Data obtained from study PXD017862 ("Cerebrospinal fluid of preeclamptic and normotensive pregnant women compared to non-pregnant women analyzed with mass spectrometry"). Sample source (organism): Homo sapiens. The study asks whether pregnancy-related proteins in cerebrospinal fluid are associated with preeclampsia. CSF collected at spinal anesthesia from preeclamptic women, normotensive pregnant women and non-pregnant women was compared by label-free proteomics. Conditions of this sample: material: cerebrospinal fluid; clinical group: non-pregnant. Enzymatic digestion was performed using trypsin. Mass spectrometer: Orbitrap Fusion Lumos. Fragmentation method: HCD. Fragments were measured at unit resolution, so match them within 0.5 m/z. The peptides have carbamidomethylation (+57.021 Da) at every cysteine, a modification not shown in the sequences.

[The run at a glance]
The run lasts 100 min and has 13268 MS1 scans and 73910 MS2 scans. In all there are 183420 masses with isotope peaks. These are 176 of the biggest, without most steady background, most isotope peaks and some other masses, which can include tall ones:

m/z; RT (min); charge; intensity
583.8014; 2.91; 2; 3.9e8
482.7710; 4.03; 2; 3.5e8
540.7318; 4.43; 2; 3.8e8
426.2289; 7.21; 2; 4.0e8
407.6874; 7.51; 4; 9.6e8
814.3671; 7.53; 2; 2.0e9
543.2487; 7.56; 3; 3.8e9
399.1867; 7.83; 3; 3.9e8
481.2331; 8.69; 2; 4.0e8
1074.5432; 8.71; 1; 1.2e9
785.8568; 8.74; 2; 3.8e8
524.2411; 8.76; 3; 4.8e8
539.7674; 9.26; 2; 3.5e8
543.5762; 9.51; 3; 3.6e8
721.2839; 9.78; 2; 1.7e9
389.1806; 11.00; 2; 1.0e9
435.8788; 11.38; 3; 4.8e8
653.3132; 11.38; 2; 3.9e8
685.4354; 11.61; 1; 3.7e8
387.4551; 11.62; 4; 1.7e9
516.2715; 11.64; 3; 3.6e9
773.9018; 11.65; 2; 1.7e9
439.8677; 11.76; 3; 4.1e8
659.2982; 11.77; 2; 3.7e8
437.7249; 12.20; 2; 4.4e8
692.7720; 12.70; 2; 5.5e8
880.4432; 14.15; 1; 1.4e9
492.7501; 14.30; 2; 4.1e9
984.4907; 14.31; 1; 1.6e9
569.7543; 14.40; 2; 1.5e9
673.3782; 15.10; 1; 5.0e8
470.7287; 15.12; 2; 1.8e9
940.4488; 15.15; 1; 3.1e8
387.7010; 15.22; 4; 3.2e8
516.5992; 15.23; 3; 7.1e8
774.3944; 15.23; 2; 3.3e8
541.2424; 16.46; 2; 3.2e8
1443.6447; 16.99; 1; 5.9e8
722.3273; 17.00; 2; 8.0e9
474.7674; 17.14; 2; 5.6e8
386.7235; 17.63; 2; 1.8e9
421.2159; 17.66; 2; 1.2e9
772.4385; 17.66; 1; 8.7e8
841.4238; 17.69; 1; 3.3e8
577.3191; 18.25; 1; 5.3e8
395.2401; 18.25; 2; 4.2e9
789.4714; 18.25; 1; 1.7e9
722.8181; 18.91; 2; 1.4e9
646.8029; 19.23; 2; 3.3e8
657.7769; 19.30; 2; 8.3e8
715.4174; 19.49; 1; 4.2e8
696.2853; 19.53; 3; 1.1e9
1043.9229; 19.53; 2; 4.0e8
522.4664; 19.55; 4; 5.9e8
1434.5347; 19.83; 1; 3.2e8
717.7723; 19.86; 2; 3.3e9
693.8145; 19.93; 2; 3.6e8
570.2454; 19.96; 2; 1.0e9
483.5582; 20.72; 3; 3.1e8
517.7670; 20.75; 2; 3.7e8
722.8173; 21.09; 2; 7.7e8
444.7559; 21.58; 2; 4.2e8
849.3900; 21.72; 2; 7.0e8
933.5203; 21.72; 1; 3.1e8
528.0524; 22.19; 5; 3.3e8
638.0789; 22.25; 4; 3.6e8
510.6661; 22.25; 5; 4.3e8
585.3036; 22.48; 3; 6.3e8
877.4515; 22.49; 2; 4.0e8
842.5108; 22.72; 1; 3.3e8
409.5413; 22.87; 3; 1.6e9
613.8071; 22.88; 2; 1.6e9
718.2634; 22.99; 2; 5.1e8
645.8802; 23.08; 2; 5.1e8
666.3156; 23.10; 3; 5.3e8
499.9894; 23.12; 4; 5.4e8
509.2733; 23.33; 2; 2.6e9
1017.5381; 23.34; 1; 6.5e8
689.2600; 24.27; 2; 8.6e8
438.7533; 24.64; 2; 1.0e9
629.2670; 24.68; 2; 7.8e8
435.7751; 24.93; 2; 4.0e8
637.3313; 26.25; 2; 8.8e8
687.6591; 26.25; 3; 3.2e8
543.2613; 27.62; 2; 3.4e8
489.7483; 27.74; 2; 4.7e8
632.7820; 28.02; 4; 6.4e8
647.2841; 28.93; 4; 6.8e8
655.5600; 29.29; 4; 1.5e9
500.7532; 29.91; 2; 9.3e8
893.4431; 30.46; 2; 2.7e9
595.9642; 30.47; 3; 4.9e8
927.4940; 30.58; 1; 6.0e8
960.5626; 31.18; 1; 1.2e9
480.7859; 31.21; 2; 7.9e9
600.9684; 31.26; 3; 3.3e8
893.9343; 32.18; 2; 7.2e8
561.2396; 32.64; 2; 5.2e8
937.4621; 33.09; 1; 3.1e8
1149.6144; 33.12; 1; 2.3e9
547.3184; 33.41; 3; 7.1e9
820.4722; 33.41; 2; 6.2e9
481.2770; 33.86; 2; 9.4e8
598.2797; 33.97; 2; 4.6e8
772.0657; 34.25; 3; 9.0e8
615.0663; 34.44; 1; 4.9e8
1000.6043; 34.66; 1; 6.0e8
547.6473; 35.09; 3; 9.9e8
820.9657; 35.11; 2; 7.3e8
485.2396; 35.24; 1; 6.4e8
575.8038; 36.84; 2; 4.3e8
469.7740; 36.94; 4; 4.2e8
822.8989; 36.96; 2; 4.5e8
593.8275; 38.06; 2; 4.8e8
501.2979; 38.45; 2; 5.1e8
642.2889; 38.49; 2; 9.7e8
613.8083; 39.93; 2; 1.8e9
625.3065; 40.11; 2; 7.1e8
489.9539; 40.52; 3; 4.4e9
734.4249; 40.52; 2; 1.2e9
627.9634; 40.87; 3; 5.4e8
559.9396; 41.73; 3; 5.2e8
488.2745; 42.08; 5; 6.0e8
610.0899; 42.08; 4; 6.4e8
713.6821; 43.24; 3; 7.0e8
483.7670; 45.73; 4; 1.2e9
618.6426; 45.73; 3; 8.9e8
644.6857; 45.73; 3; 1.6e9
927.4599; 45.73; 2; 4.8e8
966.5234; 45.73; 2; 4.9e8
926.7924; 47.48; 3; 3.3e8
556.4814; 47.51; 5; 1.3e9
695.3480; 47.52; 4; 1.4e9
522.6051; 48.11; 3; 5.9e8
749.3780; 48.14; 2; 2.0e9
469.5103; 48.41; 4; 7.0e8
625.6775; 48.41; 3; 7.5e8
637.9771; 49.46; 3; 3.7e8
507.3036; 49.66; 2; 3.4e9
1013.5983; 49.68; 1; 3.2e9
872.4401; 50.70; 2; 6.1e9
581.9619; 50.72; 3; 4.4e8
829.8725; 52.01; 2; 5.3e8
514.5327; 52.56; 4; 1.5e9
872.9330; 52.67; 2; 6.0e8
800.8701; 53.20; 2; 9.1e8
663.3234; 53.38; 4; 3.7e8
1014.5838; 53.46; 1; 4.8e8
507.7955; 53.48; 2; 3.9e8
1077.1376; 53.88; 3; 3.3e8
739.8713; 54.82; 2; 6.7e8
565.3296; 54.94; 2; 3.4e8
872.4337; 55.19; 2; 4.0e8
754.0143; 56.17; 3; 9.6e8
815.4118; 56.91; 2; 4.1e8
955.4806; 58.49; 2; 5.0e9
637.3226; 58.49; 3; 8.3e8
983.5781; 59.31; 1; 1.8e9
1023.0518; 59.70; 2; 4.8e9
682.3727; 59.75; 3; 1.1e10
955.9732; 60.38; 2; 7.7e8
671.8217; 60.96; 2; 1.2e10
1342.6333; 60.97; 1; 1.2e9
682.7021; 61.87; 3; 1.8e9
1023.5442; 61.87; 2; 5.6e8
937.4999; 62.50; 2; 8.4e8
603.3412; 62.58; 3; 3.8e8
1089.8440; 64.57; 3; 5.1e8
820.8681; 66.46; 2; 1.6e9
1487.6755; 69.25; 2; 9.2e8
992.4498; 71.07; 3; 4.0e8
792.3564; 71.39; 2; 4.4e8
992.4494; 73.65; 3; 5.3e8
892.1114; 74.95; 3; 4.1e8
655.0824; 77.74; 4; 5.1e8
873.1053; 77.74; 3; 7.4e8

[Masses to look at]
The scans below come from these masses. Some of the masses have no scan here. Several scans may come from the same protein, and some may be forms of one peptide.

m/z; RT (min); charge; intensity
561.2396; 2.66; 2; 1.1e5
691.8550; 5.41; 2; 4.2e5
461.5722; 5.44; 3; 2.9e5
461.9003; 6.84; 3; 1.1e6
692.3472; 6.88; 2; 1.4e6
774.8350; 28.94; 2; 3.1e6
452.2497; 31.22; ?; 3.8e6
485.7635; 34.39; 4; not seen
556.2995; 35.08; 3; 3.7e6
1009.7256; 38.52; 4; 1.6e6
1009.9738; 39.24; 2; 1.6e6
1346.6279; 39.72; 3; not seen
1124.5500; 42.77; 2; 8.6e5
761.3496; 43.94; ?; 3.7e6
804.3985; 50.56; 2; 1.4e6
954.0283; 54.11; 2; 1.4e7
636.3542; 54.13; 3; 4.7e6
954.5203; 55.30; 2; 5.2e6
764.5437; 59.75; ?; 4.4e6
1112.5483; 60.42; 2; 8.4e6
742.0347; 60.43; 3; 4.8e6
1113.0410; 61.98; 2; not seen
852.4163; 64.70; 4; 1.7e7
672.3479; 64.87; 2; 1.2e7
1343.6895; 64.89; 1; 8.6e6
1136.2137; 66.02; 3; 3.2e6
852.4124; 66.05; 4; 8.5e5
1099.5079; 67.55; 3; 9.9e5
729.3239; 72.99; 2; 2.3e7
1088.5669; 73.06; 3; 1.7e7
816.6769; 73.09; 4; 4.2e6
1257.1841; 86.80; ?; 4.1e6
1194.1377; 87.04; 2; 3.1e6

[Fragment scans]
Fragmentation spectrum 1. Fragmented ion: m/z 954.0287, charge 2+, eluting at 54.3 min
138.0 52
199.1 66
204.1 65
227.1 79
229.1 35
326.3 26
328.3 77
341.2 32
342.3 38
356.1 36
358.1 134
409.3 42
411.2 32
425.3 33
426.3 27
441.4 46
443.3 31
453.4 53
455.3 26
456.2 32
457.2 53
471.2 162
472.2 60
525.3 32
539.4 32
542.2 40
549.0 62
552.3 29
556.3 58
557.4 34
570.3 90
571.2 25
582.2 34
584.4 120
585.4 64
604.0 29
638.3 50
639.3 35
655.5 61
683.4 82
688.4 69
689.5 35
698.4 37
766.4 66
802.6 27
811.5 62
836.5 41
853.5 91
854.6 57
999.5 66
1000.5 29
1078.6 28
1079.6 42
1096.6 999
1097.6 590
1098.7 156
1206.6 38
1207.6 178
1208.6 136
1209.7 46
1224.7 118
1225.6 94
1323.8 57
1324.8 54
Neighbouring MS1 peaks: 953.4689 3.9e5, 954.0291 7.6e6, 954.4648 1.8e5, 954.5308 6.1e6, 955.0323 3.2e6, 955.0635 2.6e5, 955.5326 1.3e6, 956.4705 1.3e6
ID: LLEDLVQPPTITQQSPK - 99%
Protein: Neuronal cell adhesion molecule (NRCAM, Q92823)
Peak labels: {"a2": 199.1, "a3": 328.3, "b3": 356.1, "a4": 443.3, "b4": 471.2, "b4 13C": 472.2, "a5": 556.3, "y5-NH3": 570.3, "y5-NH3 13C": 571.2, "b5": 584.4, "a6": 655.5, "b6": 683.4, "y6": 688.4, "y6 13C": 689.5, "b7": 811.5, "y9": 999.5, "y9 13C": 1000.5, "y10-NH3": 1079.6, "y10": 1096.6, "y10 13C": 1097.6, "y11-H2O": 1206.6, "y11-NH3": 1207.6, "y11-NH3 13C": 1208.6, "y11": 1224.7, "y11 13C": 1225.6, "y12": 1323.8, "y12 13C": 1324.8}

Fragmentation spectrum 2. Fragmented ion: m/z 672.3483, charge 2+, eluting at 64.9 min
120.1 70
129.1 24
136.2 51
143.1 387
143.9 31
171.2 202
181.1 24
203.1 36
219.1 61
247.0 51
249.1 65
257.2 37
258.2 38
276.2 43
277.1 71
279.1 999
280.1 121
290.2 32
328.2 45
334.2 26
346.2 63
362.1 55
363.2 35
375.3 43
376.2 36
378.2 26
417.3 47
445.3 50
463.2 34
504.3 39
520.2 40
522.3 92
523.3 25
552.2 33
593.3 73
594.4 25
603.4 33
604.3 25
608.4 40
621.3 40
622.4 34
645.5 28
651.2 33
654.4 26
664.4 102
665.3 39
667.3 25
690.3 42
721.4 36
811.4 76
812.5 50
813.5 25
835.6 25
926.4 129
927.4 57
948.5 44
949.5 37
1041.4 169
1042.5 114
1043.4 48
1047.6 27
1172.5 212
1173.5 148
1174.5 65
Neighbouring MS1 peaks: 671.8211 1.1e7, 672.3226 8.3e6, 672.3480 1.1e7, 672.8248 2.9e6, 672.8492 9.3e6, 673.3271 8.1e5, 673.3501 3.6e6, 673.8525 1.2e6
ID: YIVSGTPTFVPY - 99%
Protein: Neuronal cell adhesion molecule (NRCAM, Q92823)
Peak labels: {"imm F": 120.1, "a2": 249.1, "b2": 277.1, "y2": 279.1, "y3": 378.2, "b4-H2O": 445.3, "b4": 463.2, "b5": 520.2, "b6-H2O": 603.4, "y5-H2O": 608.4, "b6": 621.3, "b9-H2O": 948.5, "b10-H2O": 1047.6}

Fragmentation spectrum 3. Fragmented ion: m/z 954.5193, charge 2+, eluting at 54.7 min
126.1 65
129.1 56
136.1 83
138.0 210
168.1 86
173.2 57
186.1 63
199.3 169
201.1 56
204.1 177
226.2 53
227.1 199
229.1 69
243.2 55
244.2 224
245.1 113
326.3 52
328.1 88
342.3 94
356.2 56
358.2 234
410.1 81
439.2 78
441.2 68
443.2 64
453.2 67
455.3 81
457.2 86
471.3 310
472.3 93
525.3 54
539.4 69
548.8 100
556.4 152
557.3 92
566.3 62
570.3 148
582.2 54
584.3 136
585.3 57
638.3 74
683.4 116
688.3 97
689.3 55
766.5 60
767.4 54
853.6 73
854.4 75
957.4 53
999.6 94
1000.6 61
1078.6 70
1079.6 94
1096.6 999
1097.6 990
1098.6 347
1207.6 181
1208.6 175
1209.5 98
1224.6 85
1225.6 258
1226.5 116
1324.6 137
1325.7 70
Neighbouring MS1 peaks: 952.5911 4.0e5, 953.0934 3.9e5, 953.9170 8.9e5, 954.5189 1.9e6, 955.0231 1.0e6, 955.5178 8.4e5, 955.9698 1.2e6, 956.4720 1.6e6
Against scan 1, this peptide measures about 0.98 Da heavier. The peaks in common include that scan's b3, b4, b5, b6, y6, y9 and y10.
ID: LLEDLVQ[Deamidated]PPTITQQSPK - 75%; alternatively LLEDLVQPPTITQ[Deamidated]QSPK - 15%; alternatively LLEDLVQPPTITQQ[Deamidated]SPK - 5%
The doubt is over which residue is modified.
Protein: Neuronal cell adhesion molecule (NRCAM, Q92823)
Peak labels under the best match: {"y1-H2O": 129.1, "a2": 199.3, "y2-H2O": 226.2, "b2 or y2-NH3": 227.1, "y2": 244.2, "a3": 328.1, "b3": 356.2, "y4-H2O": 441.2, "a4": 443.2, "b4-H2O": 453.2, "b4": 471.3, "b4 13C": 472.3, "y10²⁺": 548.8, "a5": 556.4, "b5-H2O": 566.3, "y5-NH3": 570.3, "b5": 584.3, "b5 13C": 585.3, "b6": 683.4, "y6": 688.3, "y6 13C": 689.3, "y9": 999.6, "y9 13C": 1000.6, "y10-H2O": 1078.6, "y10-NH3 or a10": 1079.6, "y10": 1096.6, "y11-H2O": 1207.6, "y11": 1225.6, "y11 13C": 1226.5, "y12": 1324.6, "y12 13C": 1325.7}

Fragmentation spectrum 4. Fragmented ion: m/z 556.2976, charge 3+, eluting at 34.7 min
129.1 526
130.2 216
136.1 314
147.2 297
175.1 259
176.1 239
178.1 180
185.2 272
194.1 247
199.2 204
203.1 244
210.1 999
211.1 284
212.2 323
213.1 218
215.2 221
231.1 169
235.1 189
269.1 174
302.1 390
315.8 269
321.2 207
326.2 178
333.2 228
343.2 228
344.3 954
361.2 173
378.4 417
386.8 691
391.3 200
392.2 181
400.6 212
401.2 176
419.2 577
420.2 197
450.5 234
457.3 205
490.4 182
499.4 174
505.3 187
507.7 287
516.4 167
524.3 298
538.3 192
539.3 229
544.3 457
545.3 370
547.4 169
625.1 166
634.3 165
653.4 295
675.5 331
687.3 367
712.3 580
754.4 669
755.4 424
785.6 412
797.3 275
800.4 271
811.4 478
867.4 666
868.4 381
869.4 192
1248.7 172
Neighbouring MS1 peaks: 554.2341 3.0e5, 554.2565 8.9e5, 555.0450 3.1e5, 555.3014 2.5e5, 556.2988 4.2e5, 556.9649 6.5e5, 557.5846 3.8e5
ID: PPSHPNGILTEYTLK - 99%
Protein: Neuronal cell adhesion molecule (NRCAM, Q92823)
Peak labels: {"y1-H2O": 129.1, "imm Y": 136.1, "y1": 147.2, "b4²⁺": 210.1, "b6²⁺": 315.8, "y3-H2O": 343.2, "b7²⁺": 344.3, "y3": 361.2, "b4": 419.2, "b4 13C": 420.2, "b9²⁺": 457.3, "b10²⁺": 507.7, "y4": 524.3, "y11²⁺": 625.1, "y5": 653.4, "b7": 687.3, "y6": 754.4, "y6 13C": 755.4, "y14²⁺": 785.6, "b8": 800.4, "y7": 867.4, "y7 13C": 868.4, "y11": 1248.7}

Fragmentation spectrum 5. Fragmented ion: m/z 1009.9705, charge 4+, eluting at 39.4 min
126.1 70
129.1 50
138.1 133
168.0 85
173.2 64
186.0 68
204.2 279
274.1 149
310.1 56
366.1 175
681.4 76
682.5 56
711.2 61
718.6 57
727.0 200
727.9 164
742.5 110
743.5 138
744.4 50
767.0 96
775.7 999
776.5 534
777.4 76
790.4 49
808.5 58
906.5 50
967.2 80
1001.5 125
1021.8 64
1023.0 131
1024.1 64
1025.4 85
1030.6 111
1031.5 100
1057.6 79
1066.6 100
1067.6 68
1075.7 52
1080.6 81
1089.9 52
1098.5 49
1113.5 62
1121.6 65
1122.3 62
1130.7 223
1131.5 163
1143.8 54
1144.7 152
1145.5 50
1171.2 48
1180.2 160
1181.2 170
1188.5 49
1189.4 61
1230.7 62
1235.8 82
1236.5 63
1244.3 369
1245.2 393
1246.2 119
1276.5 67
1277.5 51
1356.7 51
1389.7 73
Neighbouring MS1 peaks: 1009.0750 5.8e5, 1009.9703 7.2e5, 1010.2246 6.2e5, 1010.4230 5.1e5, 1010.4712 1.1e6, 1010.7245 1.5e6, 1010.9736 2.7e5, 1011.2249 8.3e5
ID: SLPMDHPDSSQHGPPFEGQSQVQPPPSQ[Deamidated]EATPLQQEK - 25%; alternatively SLPMDHPDSSQHGPPFEGQSQVQPPPSQEATPLQQ[Deamidated]EK - 20%; alternatively SLPMDHPDSSQHGPPFEGQSQVQPPPSQEATPLQ[Deamidated]QEK - 15%; alternatively SLPMDHPDSSQHGPPFEGQSQVQ[Deamidated]PPPSQEATPLQQEK - 10%; alternatively anything else - 30%
The doubt is over which residue is modified.
Protein: Extracellular matrix protein 1 (ECM1, Q16610), if the peptide is right
Peak labels under the best match: {"y1-H2O": 129.1, "a2": 173.2, "b6": 681.4, "y6": 742.5, "y14²⁺": 775.7, "b19²⁺": 1023.0, "y9-H2O": 1025.4, "b20-H2O²⁺": 1057.6, "b20²⁺": 1066.6, "y20-H2O²⁺": 1080.6, "y20²⁺": 1089.9, "b21-H2O²⁺": 1121.6, "b21²⁺": 1130.7, "b22²⁺": 1180.2, "b23²⁺": 1244.3, "y12": 1356.7}

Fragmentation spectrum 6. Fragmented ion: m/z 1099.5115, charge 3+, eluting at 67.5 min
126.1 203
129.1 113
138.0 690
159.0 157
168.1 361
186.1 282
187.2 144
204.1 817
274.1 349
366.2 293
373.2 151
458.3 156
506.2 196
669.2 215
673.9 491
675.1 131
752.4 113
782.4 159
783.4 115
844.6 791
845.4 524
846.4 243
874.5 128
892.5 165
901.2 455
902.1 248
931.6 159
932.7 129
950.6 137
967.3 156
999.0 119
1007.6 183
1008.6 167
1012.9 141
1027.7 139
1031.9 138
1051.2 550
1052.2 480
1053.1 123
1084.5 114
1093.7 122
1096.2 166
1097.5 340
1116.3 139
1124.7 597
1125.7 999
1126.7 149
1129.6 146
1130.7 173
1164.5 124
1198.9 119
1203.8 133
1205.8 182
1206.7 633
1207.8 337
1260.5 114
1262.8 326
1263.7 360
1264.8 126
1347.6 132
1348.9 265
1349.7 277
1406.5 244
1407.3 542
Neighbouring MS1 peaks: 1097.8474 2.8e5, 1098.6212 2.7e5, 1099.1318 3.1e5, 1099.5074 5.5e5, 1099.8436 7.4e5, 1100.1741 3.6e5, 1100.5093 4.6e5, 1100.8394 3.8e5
ID: VSQGLN[Deamidated]GDLYFSNVLPEDTREDYICYAR picked at isotope +1 - 65%; alternatively VSQ[Deamidated]GLNGDLYFSNVLPEDTREDYICYAR picked at isotope +1 - 10%; alternatively VSQ[Deamidated]GLN[Deamidated]GDLYFSNVLPEDTREDYICYAR - 10%; alternatively anything else - 15%
Either deamidation, or the instrument picked a heavier isotope.
Protein: Neuronal cell adhesion molecule (NRCAM, Q92823)
Peak labels under the best match: {"a2": 159.0, "y10²⁺": 673.9, "b16-H2O²⁺ or y13²⁺": 844.6, "y14²⁺": 901.2, "y15²⁺": 950.6, "y16²⁺": 1007.6, "y17²⁺": 1051.2, "y18²⁺": 1124.7, "y20²⁺": 1262.8, "y22²⁺": 1348.9, "y23²⁺": 1406.5}

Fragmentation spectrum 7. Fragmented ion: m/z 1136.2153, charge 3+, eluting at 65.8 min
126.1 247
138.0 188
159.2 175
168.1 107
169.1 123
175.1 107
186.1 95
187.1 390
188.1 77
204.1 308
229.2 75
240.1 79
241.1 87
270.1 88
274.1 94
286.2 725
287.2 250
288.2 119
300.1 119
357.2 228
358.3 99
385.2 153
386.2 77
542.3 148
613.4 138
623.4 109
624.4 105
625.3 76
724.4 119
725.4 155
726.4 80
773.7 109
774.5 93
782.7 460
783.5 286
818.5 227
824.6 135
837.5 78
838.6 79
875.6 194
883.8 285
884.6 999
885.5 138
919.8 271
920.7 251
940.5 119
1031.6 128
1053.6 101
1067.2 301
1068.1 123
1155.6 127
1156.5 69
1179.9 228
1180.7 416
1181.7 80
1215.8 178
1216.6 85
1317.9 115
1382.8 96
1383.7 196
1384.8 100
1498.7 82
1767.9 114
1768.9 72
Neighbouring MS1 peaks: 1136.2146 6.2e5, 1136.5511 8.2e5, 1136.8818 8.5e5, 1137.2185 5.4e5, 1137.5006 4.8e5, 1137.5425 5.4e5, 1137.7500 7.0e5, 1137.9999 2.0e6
ID: no reliable match

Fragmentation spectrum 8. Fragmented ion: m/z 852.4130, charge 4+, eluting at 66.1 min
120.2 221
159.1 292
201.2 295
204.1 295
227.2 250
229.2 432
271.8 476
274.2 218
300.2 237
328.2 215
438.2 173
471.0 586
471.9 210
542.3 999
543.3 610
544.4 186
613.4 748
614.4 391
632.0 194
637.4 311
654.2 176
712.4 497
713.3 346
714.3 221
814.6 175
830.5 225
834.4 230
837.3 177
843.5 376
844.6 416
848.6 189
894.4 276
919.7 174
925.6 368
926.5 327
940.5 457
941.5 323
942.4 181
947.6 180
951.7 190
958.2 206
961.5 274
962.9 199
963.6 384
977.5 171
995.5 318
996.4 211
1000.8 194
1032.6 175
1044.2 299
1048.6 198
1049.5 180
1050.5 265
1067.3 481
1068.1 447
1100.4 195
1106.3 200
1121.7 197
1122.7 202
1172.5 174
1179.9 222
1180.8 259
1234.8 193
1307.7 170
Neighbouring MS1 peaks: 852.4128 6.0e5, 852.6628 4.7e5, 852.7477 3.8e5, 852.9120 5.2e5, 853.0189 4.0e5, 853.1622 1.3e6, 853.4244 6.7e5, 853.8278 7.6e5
ID: VQ[Deamidated]ALNDMGFAPEPAVVMGHSGEDLPMVAPGNVR - 90%
Protein: Neuronal cell adhesion molecule (NRCAM, Q92823)
Peak labels: {"imm F": 120.2, "a2": 201.2, "b2": 229.2, "y5²⁺": 271.8, "y2": 274.2, "b3": 300.2, "y9²⁺": 471.0, "y5": 542.3, "y6": 613.4, "y6 13C": 614.4, "y7": 712.4, "b8": 830.5, "y8": 843.5, "y9": 940.5, "y9 13C": 941.5, "b9": 977.5, "b10": 1048.6, "y21²⁺": 1067.3, "y22-H2O²⁺": 1122.7}

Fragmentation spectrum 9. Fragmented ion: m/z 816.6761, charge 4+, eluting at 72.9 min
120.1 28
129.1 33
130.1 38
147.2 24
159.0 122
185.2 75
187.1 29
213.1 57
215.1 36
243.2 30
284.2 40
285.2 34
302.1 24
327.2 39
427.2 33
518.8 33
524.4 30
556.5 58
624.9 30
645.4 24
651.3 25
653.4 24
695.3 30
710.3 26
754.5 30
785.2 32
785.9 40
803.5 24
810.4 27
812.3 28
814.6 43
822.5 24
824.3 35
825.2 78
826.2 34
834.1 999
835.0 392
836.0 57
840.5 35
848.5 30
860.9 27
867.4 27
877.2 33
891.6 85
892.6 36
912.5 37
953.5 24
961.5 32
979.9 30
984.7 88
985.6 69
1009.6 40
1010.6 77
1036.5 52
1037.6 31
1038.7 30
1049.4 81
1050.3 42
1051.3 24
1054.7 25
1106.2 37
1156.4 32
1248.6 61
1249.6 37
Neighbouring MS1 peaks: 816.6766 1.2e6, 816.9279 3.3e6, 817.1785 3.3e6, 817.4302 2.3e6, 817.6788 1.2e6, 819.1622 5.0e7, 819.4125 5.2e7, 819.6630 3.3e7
Relative to scan 4, the neutral mass is about 1596.80 Da heavier. Recurring here: that scan's y1, y4, y5, y6, y7 and y11.
ID: IVNPTLDSLTLEWDPPSHPNGILTEYTLK - 99%
Protein: Neuronal cell adhesion molecule (NRCAM, Q92823)
Peak labels: {"y1-H2O": 129.1, "y1": 147.2, "imm W": 159.0, "b2": 213.1, "y2-NH3": 243.2, "b3": 327.2, "y4": 524.4, "y5": 653.4, "y6": 754.5, "b8-H2O": 822.5, "y15²⁺": 834.1, "b8": 840.5, "y7": 867.4, "y16²⁺": 891.6, "b9": 953.5, "y17²⁺": 984.7, "b10-H2O": 1036.5, "y18²⁺": 1049.4, "b10": 1054.7, "y11": 1248.6, "y11 13C": 1249.6}

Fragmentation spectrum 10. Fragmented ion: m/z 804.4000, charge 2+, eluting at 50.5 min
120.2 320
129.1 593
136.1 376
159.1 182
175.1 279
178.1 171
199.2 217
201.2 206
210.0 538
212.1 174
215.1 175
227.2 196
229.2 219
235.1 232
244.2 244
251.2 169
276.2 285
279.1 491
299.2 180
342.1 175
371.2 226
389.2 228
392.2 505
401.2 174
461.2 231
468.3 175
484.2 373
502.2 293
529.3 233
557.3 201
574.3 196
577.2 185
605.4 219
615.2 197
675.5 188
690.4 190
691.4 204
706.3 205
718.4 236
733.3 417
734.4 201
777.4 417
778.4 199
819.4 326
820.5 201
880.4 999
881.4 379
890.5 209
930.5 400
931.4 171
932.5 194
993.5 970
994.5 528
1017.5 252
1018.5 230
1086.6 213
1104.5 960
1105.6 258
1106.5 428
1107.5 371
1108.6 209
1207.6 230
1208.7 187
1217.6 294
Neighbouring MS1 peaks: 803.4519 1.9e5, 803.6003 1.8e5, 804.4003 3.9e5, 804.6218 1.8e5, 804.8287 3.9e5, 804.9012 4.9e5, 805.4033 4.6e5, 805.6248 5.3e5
ID: IDGDTIIFSNVQ[Deamidated]ER - 65%; alternatively IDGDTIIFSN[Deamidated]VQER - 30%
The doubt is over which residue is modified.
Protein: Neuronal cell adhesion molecule (NRCAM, Q92823)
Peak labels under the best match: {"imm F": 120.2, "y1": 175.1, "a2": 201.2, "b2": 229.2, "b4": 401.2, "b5-H2O": 484.2, "b5": 502.2, "b6": 615.2, "y12²⁺": 690.4, "y6": 733.3, "y6 13C": 734.4, "y7": 880.4, "y7 13C": 881.4, "y8": 993.5, "y8 13C": 994.5, "y9": 1106.5, "y9 13C": 1107.5, "y10": 1207.6, "y10 13C": 1208.7}

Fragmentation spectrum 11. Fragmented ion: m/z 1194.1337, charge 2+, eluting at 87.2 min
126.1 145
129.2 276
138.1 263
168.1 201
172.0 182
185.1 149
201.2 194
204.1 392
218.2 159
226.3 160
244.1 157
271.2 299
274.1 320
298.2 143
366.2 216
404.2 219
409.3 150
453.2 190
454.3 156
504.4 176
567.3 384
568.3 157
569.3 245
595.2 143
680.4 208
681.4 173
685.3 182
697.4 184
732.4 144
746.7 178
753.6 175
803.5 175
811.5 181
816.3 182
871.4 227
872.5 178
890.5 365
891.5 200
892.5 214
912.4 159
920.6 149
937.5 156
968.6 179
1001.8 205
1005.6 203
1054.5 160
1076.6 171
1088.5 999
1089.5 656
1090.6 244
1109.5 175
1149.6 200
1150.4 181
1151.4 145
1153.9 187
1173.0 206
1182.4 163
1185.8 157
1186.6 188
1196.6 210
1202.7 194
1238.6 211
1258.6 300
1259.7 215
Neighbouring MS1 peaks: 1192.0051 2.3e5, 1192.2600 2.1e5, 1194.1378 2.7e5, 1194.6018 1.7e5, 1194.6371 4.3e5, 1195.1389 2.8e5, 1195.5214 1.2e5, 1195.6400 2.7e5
ID: NVLSLECIAEGLPTPIIYWAK - 90%
Protein: Neuronal cell adhesion molecule (NRCAM, Q92823)
Peak labels: {"y2": 218.2, "y3": 404.2, "y4": 567.3, "y4 13C": 568.3, "y5": 680.4, "b7": 816.3, "y7": 890.5, "y7 13C": 891.5, "b8-NH3": 912.4, "y9": 1088.5, "y9 13C": 1089.5, "b11": 1186.6, "y11": 1258.6, "y11 13C": 1259.7}

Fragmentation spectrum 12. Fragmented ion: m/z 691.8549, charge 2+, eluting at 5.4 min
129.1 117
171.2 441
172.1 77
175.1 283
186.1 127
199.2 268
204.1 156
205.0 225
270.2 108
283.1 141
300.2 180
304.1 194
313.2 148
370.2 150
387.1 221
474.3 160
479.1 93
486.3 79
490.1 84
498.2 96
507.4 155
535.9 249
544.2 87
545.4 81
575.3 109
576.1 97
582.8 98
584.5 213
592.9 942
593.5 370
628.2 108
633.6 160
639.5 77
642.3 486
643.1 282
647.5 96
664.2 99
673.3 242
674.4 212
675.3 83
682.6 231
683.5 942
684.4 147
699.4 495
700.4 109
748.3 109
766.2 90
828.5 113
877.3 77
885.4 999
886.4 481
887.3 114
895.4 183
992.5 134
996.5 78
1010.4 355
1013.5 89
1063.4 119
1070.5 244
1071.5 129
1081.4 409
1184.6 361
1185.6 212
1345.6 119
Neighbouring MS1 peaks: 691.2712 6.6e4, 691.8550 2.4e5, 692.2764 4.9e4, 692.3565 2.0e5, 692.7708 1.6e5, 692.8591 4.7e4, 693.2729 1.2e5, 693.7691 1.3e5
ID: VVNGKGEGPASPDR - 99%
Protein: Neuronal cell adhesion molecule (NRCAM, Q92823)
Peak labels: {"a2": 171.2, "y1": 175.1, "b2": 199.2, "b3": 313.2, "b4": 370.2, "y3": 387.1, "y4": 474.3, "b5 or y10-H2O²⁺": 498.2, "y10²⁺": 507.4, "y11²⁺": 535.9, "y12²⁺": 592.9, "y6": 642.3, "y7": 699.4, "y7 13C": 700.4, "y8": 828.5, "y9": 885.4, "y9 13C": 886.4, "y10": 1013.5, "y11": 1070.5, "y11 13C": 1071.5, "y12": 1184.6, "y12 13C": 1185.6}

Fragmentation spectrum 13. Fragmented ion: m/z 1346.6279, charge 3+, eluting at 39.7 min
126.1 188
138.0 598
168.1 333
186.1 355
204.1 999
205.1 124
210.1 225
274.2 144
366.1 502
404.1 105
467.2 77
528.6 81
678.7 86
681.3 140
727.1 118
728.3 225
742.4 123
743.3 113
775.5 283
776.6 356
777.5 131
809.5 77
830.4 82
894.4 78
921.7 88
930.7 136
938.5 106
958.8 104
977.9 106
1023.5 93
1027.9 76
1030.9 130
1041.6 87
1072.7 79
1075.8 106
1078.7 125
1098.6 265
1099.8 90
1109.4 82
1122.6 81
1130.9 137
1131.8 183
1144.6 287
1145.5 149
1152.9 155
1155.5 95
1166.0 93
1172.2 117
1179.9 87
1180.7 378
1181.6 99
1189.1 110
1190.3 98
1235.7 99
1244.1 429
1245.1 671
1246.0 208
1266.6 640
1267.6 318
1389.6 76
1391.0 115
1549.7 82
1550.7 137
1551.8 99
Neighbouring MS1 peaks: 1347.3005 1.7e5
ID: SLPMDHPDSSQHGPPFEGQ[Deamidated]SQVQPPPSQEATPLQQEK picked at isotope +1 - 55%; alternatively SLPMDHPDSSQHGPPFEGQSQVQPPPSQ[Deamidated]EATPLQQEK picked at isotope +1 - 25%; alternatively anything else - 20%
Protein: Extracellular matrix protein 1 (ECM1, Q16610), if the peptide is right
Peak labels under the best match: {"y3": 404.1, "y12²⁺": 678.7, "b6": 681.3, "y13²⁺": 727.1, "y6": 742.4, "y14²⁺": 775.5, "b23³⁺ or y15-H2O²⁺": 830.4, "b17²⁺": 930.7, "b18²⁺": 958.8, "b19²⁺": 1023.5, "b21²⁺": 1130.9, "b22²⁺": 1180.7, "b23-H2O²⁺": 1235.7, "b13": 1389.6, "y14": 1549.7}

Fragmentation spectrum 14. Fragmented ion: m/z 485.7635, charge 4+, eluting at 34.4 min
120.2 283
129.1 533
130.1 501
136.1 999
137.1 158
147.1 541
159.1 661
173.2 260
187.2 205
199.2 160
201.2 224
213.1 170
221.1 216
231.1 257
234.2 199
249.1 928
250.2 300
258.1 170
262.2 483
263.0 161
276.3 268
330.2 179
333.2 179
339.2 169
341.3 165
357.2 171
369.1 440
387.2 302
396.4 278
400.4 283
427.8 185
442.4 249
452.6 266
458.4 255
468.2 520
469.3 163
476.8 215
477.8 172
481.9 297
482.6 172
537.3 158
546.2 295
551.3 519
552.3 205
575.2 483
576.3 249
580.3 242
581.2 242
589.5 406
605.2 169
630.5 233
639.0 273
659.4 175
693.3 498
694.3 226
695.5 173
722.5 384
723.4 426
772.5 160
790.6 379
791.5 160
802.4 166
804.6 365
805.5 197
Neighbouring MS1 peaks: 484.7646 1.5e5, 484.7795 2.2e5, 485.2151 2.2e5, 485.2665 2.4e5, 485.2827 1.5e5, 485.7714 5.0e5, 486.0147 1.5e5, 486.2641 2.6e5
ID: SIRGHLQGYRIYYWK - 99%
Protein: Neuronal cell adhesion molecule (NRCAM, Q92823)
Peak labels: {"y1-H2O": 129.1, "imm Y": 136.1, "y1": 147.1, "imm W": 159.1, "a2": 173.2, "b2": 201.2, "b5²⁺": 276.3, "y2": 333.2, "b3-H2O": 339.2, "b3": 357.2, "y7²⁺": 546.2, "b5": 551.3, "b5 13C": 552.3, "y8²⁺": 575.2, "y9²⁺": 639.0, "y4": 659.4, "b12²⁺": 723.4, "y5": 772.5, "b13²⁺": 804.6}

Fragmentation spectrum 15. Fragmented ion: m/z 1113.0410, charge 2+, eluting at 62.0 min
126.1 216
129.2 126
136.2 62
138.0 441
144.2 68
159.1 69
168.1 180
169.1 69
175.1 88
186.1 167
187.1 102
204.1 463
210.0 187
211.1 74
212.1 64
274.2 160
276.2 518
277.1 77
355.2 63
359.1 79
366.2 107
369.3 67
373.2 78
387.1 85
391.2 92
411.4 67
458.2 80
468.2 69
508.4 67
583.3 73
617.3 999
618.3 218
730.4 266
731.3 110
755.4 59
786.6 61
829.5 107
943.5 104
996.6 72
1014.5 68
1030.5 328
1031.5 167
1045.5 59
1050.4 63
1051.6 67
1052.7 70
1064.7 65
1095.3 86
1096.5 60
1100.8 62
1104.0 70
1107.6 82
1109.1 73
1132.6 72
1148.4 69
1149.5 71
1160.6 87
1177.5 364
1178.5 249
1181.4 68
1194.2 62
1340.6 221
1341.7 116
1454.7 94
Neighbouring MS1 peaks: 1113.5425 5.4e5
ID: VSQ[Deamidated]GLNGDLYFSNVLPEDTR - 65%; alternatively VSQGLN[Deamidated]GDLYFSNVLPEDTR - 30%
The doubt is over which residue is modified.
Protein: Neuronal cell adhesion molecule (NRCAM, Q92823)
Peak labels under the best match: {"imm Y": 136.2, "a2": 159.1, "y1": 175.1, "b2": 187.1, "y2": 276.2, "b4-H2O": 355.2, "y3": 391.2, "a5": 458.2, "b5-H2O": 468.2, "b6-NH3": 583.3, "y5": 617.3, "y5 13C": 618.3, "y6": 730.4, "y6 13C": 731.3, "b8-NH3": 755.4, "y7": 829.5, "y8": 943.5, "y9": 1030.5, "prec-H2O²⁺": 1104.0, "y10-NH3": 1160.6, "y10": 1177.5, "y11": 1340.6, "y11 13C": 1341.7}

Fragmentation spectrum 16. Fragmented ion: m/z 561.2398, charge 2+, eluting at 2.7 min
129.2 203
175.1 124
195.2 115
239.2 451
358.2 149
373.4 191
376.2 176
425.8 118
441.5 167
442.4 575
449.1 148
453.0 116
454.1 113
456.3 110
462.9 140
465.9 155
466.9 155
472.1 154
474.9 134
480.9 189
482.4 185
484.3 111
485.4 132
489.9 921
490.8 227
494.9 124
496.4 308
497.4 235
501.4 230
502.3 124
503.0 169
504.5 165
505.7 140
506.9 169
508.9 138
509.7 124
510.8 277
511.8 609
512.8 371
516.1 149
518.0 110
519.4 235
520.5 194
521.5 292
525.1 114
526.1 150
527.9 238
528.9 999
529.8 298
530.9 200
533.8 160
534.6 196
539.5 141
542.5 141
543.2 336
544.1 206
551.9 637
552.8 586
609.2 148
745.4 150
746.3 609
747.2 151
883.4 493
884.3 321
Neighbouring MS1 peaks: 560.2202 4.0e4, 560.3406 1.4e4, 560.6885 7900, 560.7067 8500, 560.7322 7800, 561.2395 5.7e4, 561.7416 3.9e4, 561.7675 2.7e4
ID: none found

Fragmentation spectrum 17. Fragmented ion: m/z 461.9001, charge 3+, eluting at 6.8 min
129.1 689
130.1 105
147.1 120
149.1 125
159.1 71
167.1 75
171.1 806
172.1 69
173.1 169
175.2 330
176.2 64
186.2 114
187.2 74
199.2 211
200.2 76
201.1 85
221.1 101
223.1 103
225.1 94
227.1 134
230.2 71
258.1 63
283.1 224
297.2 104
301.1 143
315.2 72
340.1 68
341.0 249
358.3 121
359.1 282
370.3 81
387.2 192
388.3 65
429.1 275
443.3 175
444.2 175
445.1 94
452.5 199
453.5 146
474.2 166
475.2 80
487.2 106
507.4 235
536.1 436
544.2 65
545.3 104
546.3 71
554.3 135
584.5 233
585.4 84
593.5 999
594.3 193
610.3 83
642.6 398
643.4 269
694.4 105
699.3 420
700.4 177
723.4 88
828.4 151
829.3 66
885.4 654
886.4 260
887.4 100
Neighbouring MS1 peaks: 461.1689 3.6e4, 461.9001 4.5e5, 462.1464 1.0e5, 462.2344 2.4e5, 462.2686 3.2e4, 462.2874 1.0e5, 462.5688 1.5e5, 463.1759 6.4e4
Relative to scan 12, the neutral mass is about 0.98 Da heavier. The peaks in common include that scan's y1, y3, y4, y7, y8, y9, y10²⁺ and y11²⁺.
ID: VVN[Deamidated]GKGEGPASPDR - 90%
Protein: Neuronal cell adhesion molecule (NRCAM, Q92823)
Peak labels: {"a2": 171.1, "y1": 175.2, "b2": 199.2, "y3": 387.2, "y3 13C": 388.3, "y9²⁺": 443.3, "y4": 474.2, "y10²⁺": 507.4, "y11²⁺": 536.1, "y5": 545.3, "y12²⁺": 593.5, "y13²⁺ or y6": 642.6, "y7": 699.3, "y7 13C": 700.4, "y8": 828.4, "y8 13C": 829.3, "y9": 885.4, "y9 13C": 886.4}

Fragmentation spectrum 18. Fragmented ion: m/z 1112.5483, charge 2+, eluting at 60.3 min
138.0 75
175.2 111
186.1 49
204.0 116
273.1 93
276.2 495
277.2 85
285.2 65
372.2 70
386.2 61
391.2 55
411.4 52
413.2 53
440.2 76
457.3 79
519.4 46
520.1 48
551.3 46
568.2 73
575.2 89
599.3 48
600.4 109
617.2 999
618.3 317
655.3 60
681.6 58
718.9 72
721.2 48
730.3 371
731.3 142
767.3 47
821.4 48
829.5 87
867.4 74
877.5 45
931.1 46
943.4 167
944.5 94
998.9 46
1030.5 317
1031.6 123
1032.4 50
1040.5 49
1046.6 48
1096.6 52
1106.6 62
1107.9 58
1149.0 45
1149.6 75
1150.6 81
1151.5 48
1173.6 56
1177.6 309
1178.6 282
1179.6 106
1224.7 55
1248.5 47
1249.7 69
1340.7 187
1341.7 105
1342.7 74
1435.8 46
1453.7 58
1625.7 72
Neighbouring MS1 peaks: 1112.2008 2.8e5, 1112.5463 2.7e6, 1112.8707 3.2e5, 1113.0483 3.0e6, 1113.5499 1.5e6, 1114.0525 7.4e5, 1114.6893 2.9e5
ID: VSQGLNGDLYFSNVLPEDTR - 99%
Protein: Neuronal cell adhesion molecule (NRCAM, Q92823)
Peak labels: {"y1": 175.2, "y2": 276.2, "b4": 372.2, "y3": 391.2, "a5": 457.3, "y5-NH3": 600.4, "y5": 617.2, "y5 13C": 618.3, "y6": 730.3, "y6 13C": 731.3, "y7": 829.5, "b9-NH3": 867.4, "y8": 943.4, "y8 13C": 944.5, "y9": 1030.5, "y9 13C": 1031.6, "y10": 1177.6, "y10 13C": 1178.6, "y11": 1340.7, "y11 13C": 1341.7, "y12-H2O": 1435.8, "y12": 1453.7, "y14": 1625.7}

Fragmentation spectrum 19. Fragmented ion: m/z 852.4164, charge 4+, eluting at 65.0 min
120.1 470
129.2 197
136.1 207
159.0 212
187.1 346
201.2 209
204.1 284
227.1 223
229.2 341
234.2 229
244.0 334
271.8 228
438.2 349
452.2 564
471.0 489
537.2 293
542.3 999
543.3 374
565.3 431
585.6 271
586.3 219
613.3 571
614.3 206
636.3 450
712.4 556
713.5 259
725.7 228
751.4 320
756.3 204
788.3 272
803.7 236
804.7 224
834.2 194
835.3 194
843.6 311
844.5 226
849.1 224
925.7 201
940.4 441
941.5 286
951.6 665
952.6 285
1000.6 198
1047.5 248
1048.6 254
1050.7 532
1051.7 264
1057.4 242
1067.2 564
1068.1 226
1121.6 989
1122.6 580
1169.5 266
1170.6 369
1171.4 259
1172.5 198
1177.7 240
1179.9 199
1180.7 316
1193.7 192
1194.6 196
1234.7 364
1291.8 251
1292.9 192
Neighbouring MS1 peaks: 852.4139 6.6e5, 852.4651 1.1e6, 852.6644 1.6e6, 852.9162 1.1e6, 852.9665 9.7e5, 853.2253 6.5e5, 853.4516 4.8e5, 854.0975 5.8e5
ID: VQALNDMGFAPEPAVVMGHSGEDLPMVAPGNVR picked at isotope +1 - 45%; alternatively VQ[Deamidated]ALNDMGFAPEPAVVMGHSGEDLPMVAPGNVR - 10%; alternatively anything else - 45%
Protein: Neuronal cell adhesion molecule (NRCAM, Q92823), if the peptide is right
Peak labels under the best match: {"imm F": 120.1, "y5²⁺": 271.8, "y9²⁺": 471.0, "y5": 542.3, "y5 13C": 543.3, "y6": 613.3, "y6 13C": 614.3, "y7": 712.4, "y7 13C": 713.5, "y8": 843.6, "y9": 940.4, "y9 13C": 941.5, "b10": 1047.5, "y21²⁺": 1067.2, "y23²⁺": 1179.9}

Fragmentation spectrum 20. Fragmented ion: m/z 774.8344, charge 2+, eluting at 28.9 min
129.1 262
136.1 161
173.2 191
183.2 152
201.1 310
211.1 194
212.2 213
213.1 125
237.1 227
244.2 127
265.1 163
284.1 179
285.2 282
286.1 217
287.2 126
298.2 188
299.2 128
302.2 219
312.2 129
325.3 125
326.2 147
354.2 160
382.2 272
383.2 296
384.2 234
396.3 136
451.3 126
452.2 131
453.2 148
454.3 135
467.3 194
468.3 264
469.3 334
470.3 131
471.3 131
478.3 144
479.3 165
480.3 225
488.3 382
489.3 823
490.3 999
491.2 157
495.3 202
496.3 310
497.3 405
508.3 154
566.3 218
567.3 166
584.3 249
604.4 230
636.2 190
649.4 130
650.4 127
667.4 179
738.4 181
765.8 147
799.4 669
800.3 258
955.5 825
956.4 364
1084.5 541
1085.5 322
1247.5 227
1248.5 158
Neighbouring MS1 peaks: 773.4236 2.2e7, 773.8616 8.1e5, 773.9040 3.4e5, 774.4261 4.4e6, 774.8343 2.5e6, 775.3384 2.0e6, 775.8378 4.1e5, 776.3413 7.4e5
ID: AETYEGVYQ[Deamidated]CTAR - 90%
Protein: Neuronal cell adhesion molecule (NRCAM, Q92823)
Peak labels: {"imm Y": 136.1, "a2": 173.2, "b2-H2O": 183.2, "b2": 201.1, "b3-H2O": 284.1, "b3": 302.2, "y8-H2O²⁺": 469.3, "y8²⁺": 478.3, "y4-H2O": 489.3, "a5": 566.3, "y5": 636.2, "prec-H2O²⁺": 765.8, "y6": 799.4, "y6 13C": 800.3, "y8": 955.5, "y8 13C": 956.4, "y9": 1084.5, "y9 13C": 1085.5, "y10": 1247.5, "y10 13C": 1248.5}

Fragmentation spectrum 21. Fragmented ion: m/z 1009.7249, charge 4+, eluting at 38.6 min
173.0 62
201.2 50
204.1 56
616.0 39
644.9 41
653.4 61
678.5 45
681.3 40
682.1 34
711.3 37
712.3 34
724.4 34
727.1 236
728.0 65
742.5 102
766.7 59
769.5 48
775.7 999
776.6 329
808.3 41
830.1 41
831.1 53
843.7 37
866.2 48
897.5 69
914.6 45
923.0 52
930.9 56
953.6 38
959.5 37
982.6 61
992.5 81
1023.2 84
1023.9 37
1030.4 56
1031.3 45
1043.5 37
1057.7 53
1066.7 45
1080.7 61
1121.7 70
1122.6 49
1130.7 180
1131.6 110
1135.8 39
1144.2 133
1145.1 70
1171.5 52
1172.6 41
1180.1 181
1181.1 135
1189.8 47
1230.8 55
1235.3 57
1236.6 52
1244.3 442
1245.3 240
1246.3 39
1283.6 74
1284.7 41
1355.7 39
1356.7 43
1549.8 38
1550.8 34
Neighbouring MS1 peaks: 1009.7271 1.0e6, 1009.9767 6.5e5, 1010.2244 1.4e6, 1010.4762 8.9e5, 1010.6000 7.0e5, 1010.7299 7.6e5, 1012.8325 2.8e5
ID: SLPMDHPDSSQHGPPFEGQSQVQPPPSQEATPLQQEK - 90%
Protein: Extracellular matrix protein 1 (ECM1, Q16610)
Peak labels: {"a2": 173.0, "b2": 201.2, "y12²⁺": 678.5, "b6": 681.3, "y6-H2O": 724.4, "y13²⁺": 727.1, "y6": 742.5, "y14²⁺": 775.7, "y7": 843.7, "y8-NH3": 897.5, "y8": 914.6, "b28-H2O³⁺": 992.5, "b19²⁺": 1023.2, "y9": 1043.5, "b20²⁺": 1066.7, "b21²⁺": 1130.7, "b22²⁺": 1180.1, "b23²⁺": 1244.3, "y12": 1355.7, "y14": 1549.8, "y14 13C": 1550.8}

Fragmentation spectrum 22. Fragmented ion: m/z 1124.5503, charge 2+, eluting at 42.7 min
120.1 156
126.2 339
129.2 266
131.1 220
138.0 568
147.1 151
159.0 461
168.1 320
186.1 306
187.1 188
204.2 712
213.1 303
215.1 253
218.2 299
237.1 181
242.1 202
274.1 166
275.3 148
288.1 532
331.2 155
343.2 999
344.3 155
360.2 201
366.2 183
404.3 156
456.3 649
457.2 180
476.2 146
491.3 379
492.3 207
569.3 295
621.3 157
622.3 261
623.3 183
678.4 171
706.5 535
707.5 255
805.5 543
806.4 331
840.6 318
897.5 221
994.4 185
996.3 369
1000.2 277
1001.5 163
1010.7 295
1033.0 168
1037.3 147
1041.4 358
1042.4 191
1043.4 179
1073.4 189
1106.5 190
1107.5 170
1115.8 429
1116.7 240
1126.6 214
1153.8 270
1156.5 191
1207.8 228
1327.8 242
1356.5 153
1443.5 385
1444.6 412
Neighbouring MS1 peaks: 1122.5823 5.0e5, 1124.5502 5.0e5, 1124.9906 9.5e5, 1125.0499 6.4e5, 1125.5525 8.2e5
ID: TLQIIHVSEADSGNYQ[Deamidated]CIAK - 85%; alternatively TLQIIHVSEADSGN[Deamidated]YQCIAK - 10%
The doubt is over which residue is modified.
Protein: Neuronal cell adhesion molecule (NRCAM, Q92823)
Peak labels under the best match: {"y1": 147.1, "b2": 215.1, "y2": 218.2, "y3": 331.2, "b3": 343.2, "b4": 456.3, "b4 13C": 457.2, "y4": 491.3, "b5": 569.3, "a6": 678.4, "b6": 706.5, "b6 13C": 707.5, "b7": 805.5, "b7 13C": 806.4, "y15²⁺": 840.6, "y9": 1041.4, "y9 13C": 1042.4, "prec-H2O²⁺": 1115.8, "y10": 1156.5, "y12": 1356.5, "y13": 1443.5, "y13 13C": 1444.6}

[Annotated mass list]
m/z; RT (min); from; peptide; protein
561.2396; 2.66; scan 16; not assigned; -
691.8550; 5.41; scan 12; VVNGKGEGPASPDR; NRCAM
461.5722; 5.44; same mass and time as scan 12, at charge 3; VVNGKGEGPASPDR; NRCAM
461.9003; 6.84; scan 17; VVN[Deamidated]GKGEGPASPDR; NRCAM
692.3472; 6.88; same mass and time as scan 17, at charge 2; VVN[Deamidated]GKGEGPASPDR; NRCAM
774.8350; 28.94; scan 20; AETYEGVYQ[Deamidated]CTAR; NRCAM
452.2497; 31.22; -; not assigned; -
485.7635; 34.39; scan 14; SIRGHLQGYRIYYWK; NRCAM
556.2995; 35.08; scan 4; PPSHPNGILTEYTLK; NRCAM
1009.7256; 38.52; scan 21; SLPMDHPDSSQHGPPFEGQSQVQPPPSQEATPLQQEK; ECM1
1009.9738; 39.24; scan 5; SLPMDHPDSSQHGPPFEGQSQVQPPPSQ[Deamidated]EATPLQQEK (only a guess); ECM1, if the peptide is right
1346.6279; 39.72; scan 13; SLPMDHPDSSQHGPPFEGQ[Deamidated]SQVQPPPSQEATPLQQEK picked at isotope +1 (uncertain); ECM1, if the peptide is right
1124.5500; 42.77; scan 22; TLQIIHVSEADSGNYQ[Deamidated]CIAK (site uncertain); NRCAM
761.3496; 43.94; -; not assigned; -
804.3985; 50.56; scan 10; IDGDTIIFSNVQ[Deamidated]ER (site uncertain); NRCAM
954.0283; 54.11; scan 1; LLEDLVQPPTITQQSPK; NRCAM
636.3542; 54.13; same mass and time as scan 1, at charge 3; LLEDLVQPPTITQQSPK; NRCAM
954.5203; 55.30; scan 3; LLEDLVQ[Deamidated]PPTITQQSPK (site uncertain); NRCAM
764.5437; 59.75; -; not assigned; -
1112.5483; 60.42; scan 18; VSQGLNGDLYFSNVLPEDTR; NRCAM
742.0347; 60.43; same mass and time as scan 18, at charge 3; VSQGLNGDLYFSNVLPEDTR; NRCAM
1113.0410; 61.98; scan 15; VSQ[Deamidated]GLNGDLYFSNVLPEDTR (site uncertain); NRCAM
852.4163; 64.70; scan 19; VQALNDMGFAPEPAVVMGHSGEDLPMVAPGNVR picked at isotope +1 (only a guess); NRCAM, if the peptide is right
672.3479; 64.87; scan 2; YIVSGTPTFVPY; NRCAM
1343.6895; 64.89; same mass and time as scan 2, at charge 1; YIVSGTPTFVPY; NRCAM
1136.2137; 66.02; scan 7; not assigned; -
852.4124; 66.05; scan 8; VQ[Deamidated]ALNDMGFAPEPAVVMGHSGEDLPMVAPGNVR; NRCAM
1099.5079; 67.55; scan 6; VSQGLN[Deamidated]GDLYFSNVLPEDTREDYICYAR picked at isotope +1 (uncertain); NRCAM
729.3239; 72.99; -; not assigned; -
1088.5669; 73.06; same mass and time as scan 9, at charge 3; IVNPTLDSLTLEWDPPSHPNGILTEYTLK; NRCAM
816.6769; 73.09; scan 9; IVNPTLDSLTLEWDPPSHPNGILTEYTLK; NRCAM
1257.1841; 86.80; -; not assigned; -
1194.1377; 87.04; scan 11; NVLSLECIAEGLPTPIIYWAK; NRCAM

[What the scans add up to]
- Scans 1, 2, 3, 4, 6, 8, 9, 10, 11, 12, 14, 15, 17, 18, 20 and 22: 13 peptides of Neuronal cell adhesion molecule (NRCAM, Q92823). These scans cover residues 38-54, 114-126, 194-221, 286-306, 324-343, 412-425, 806-817, 821-853, 873-887, 930-943 and 960-988 of its 1304 residues. Scan 19 may belong here too.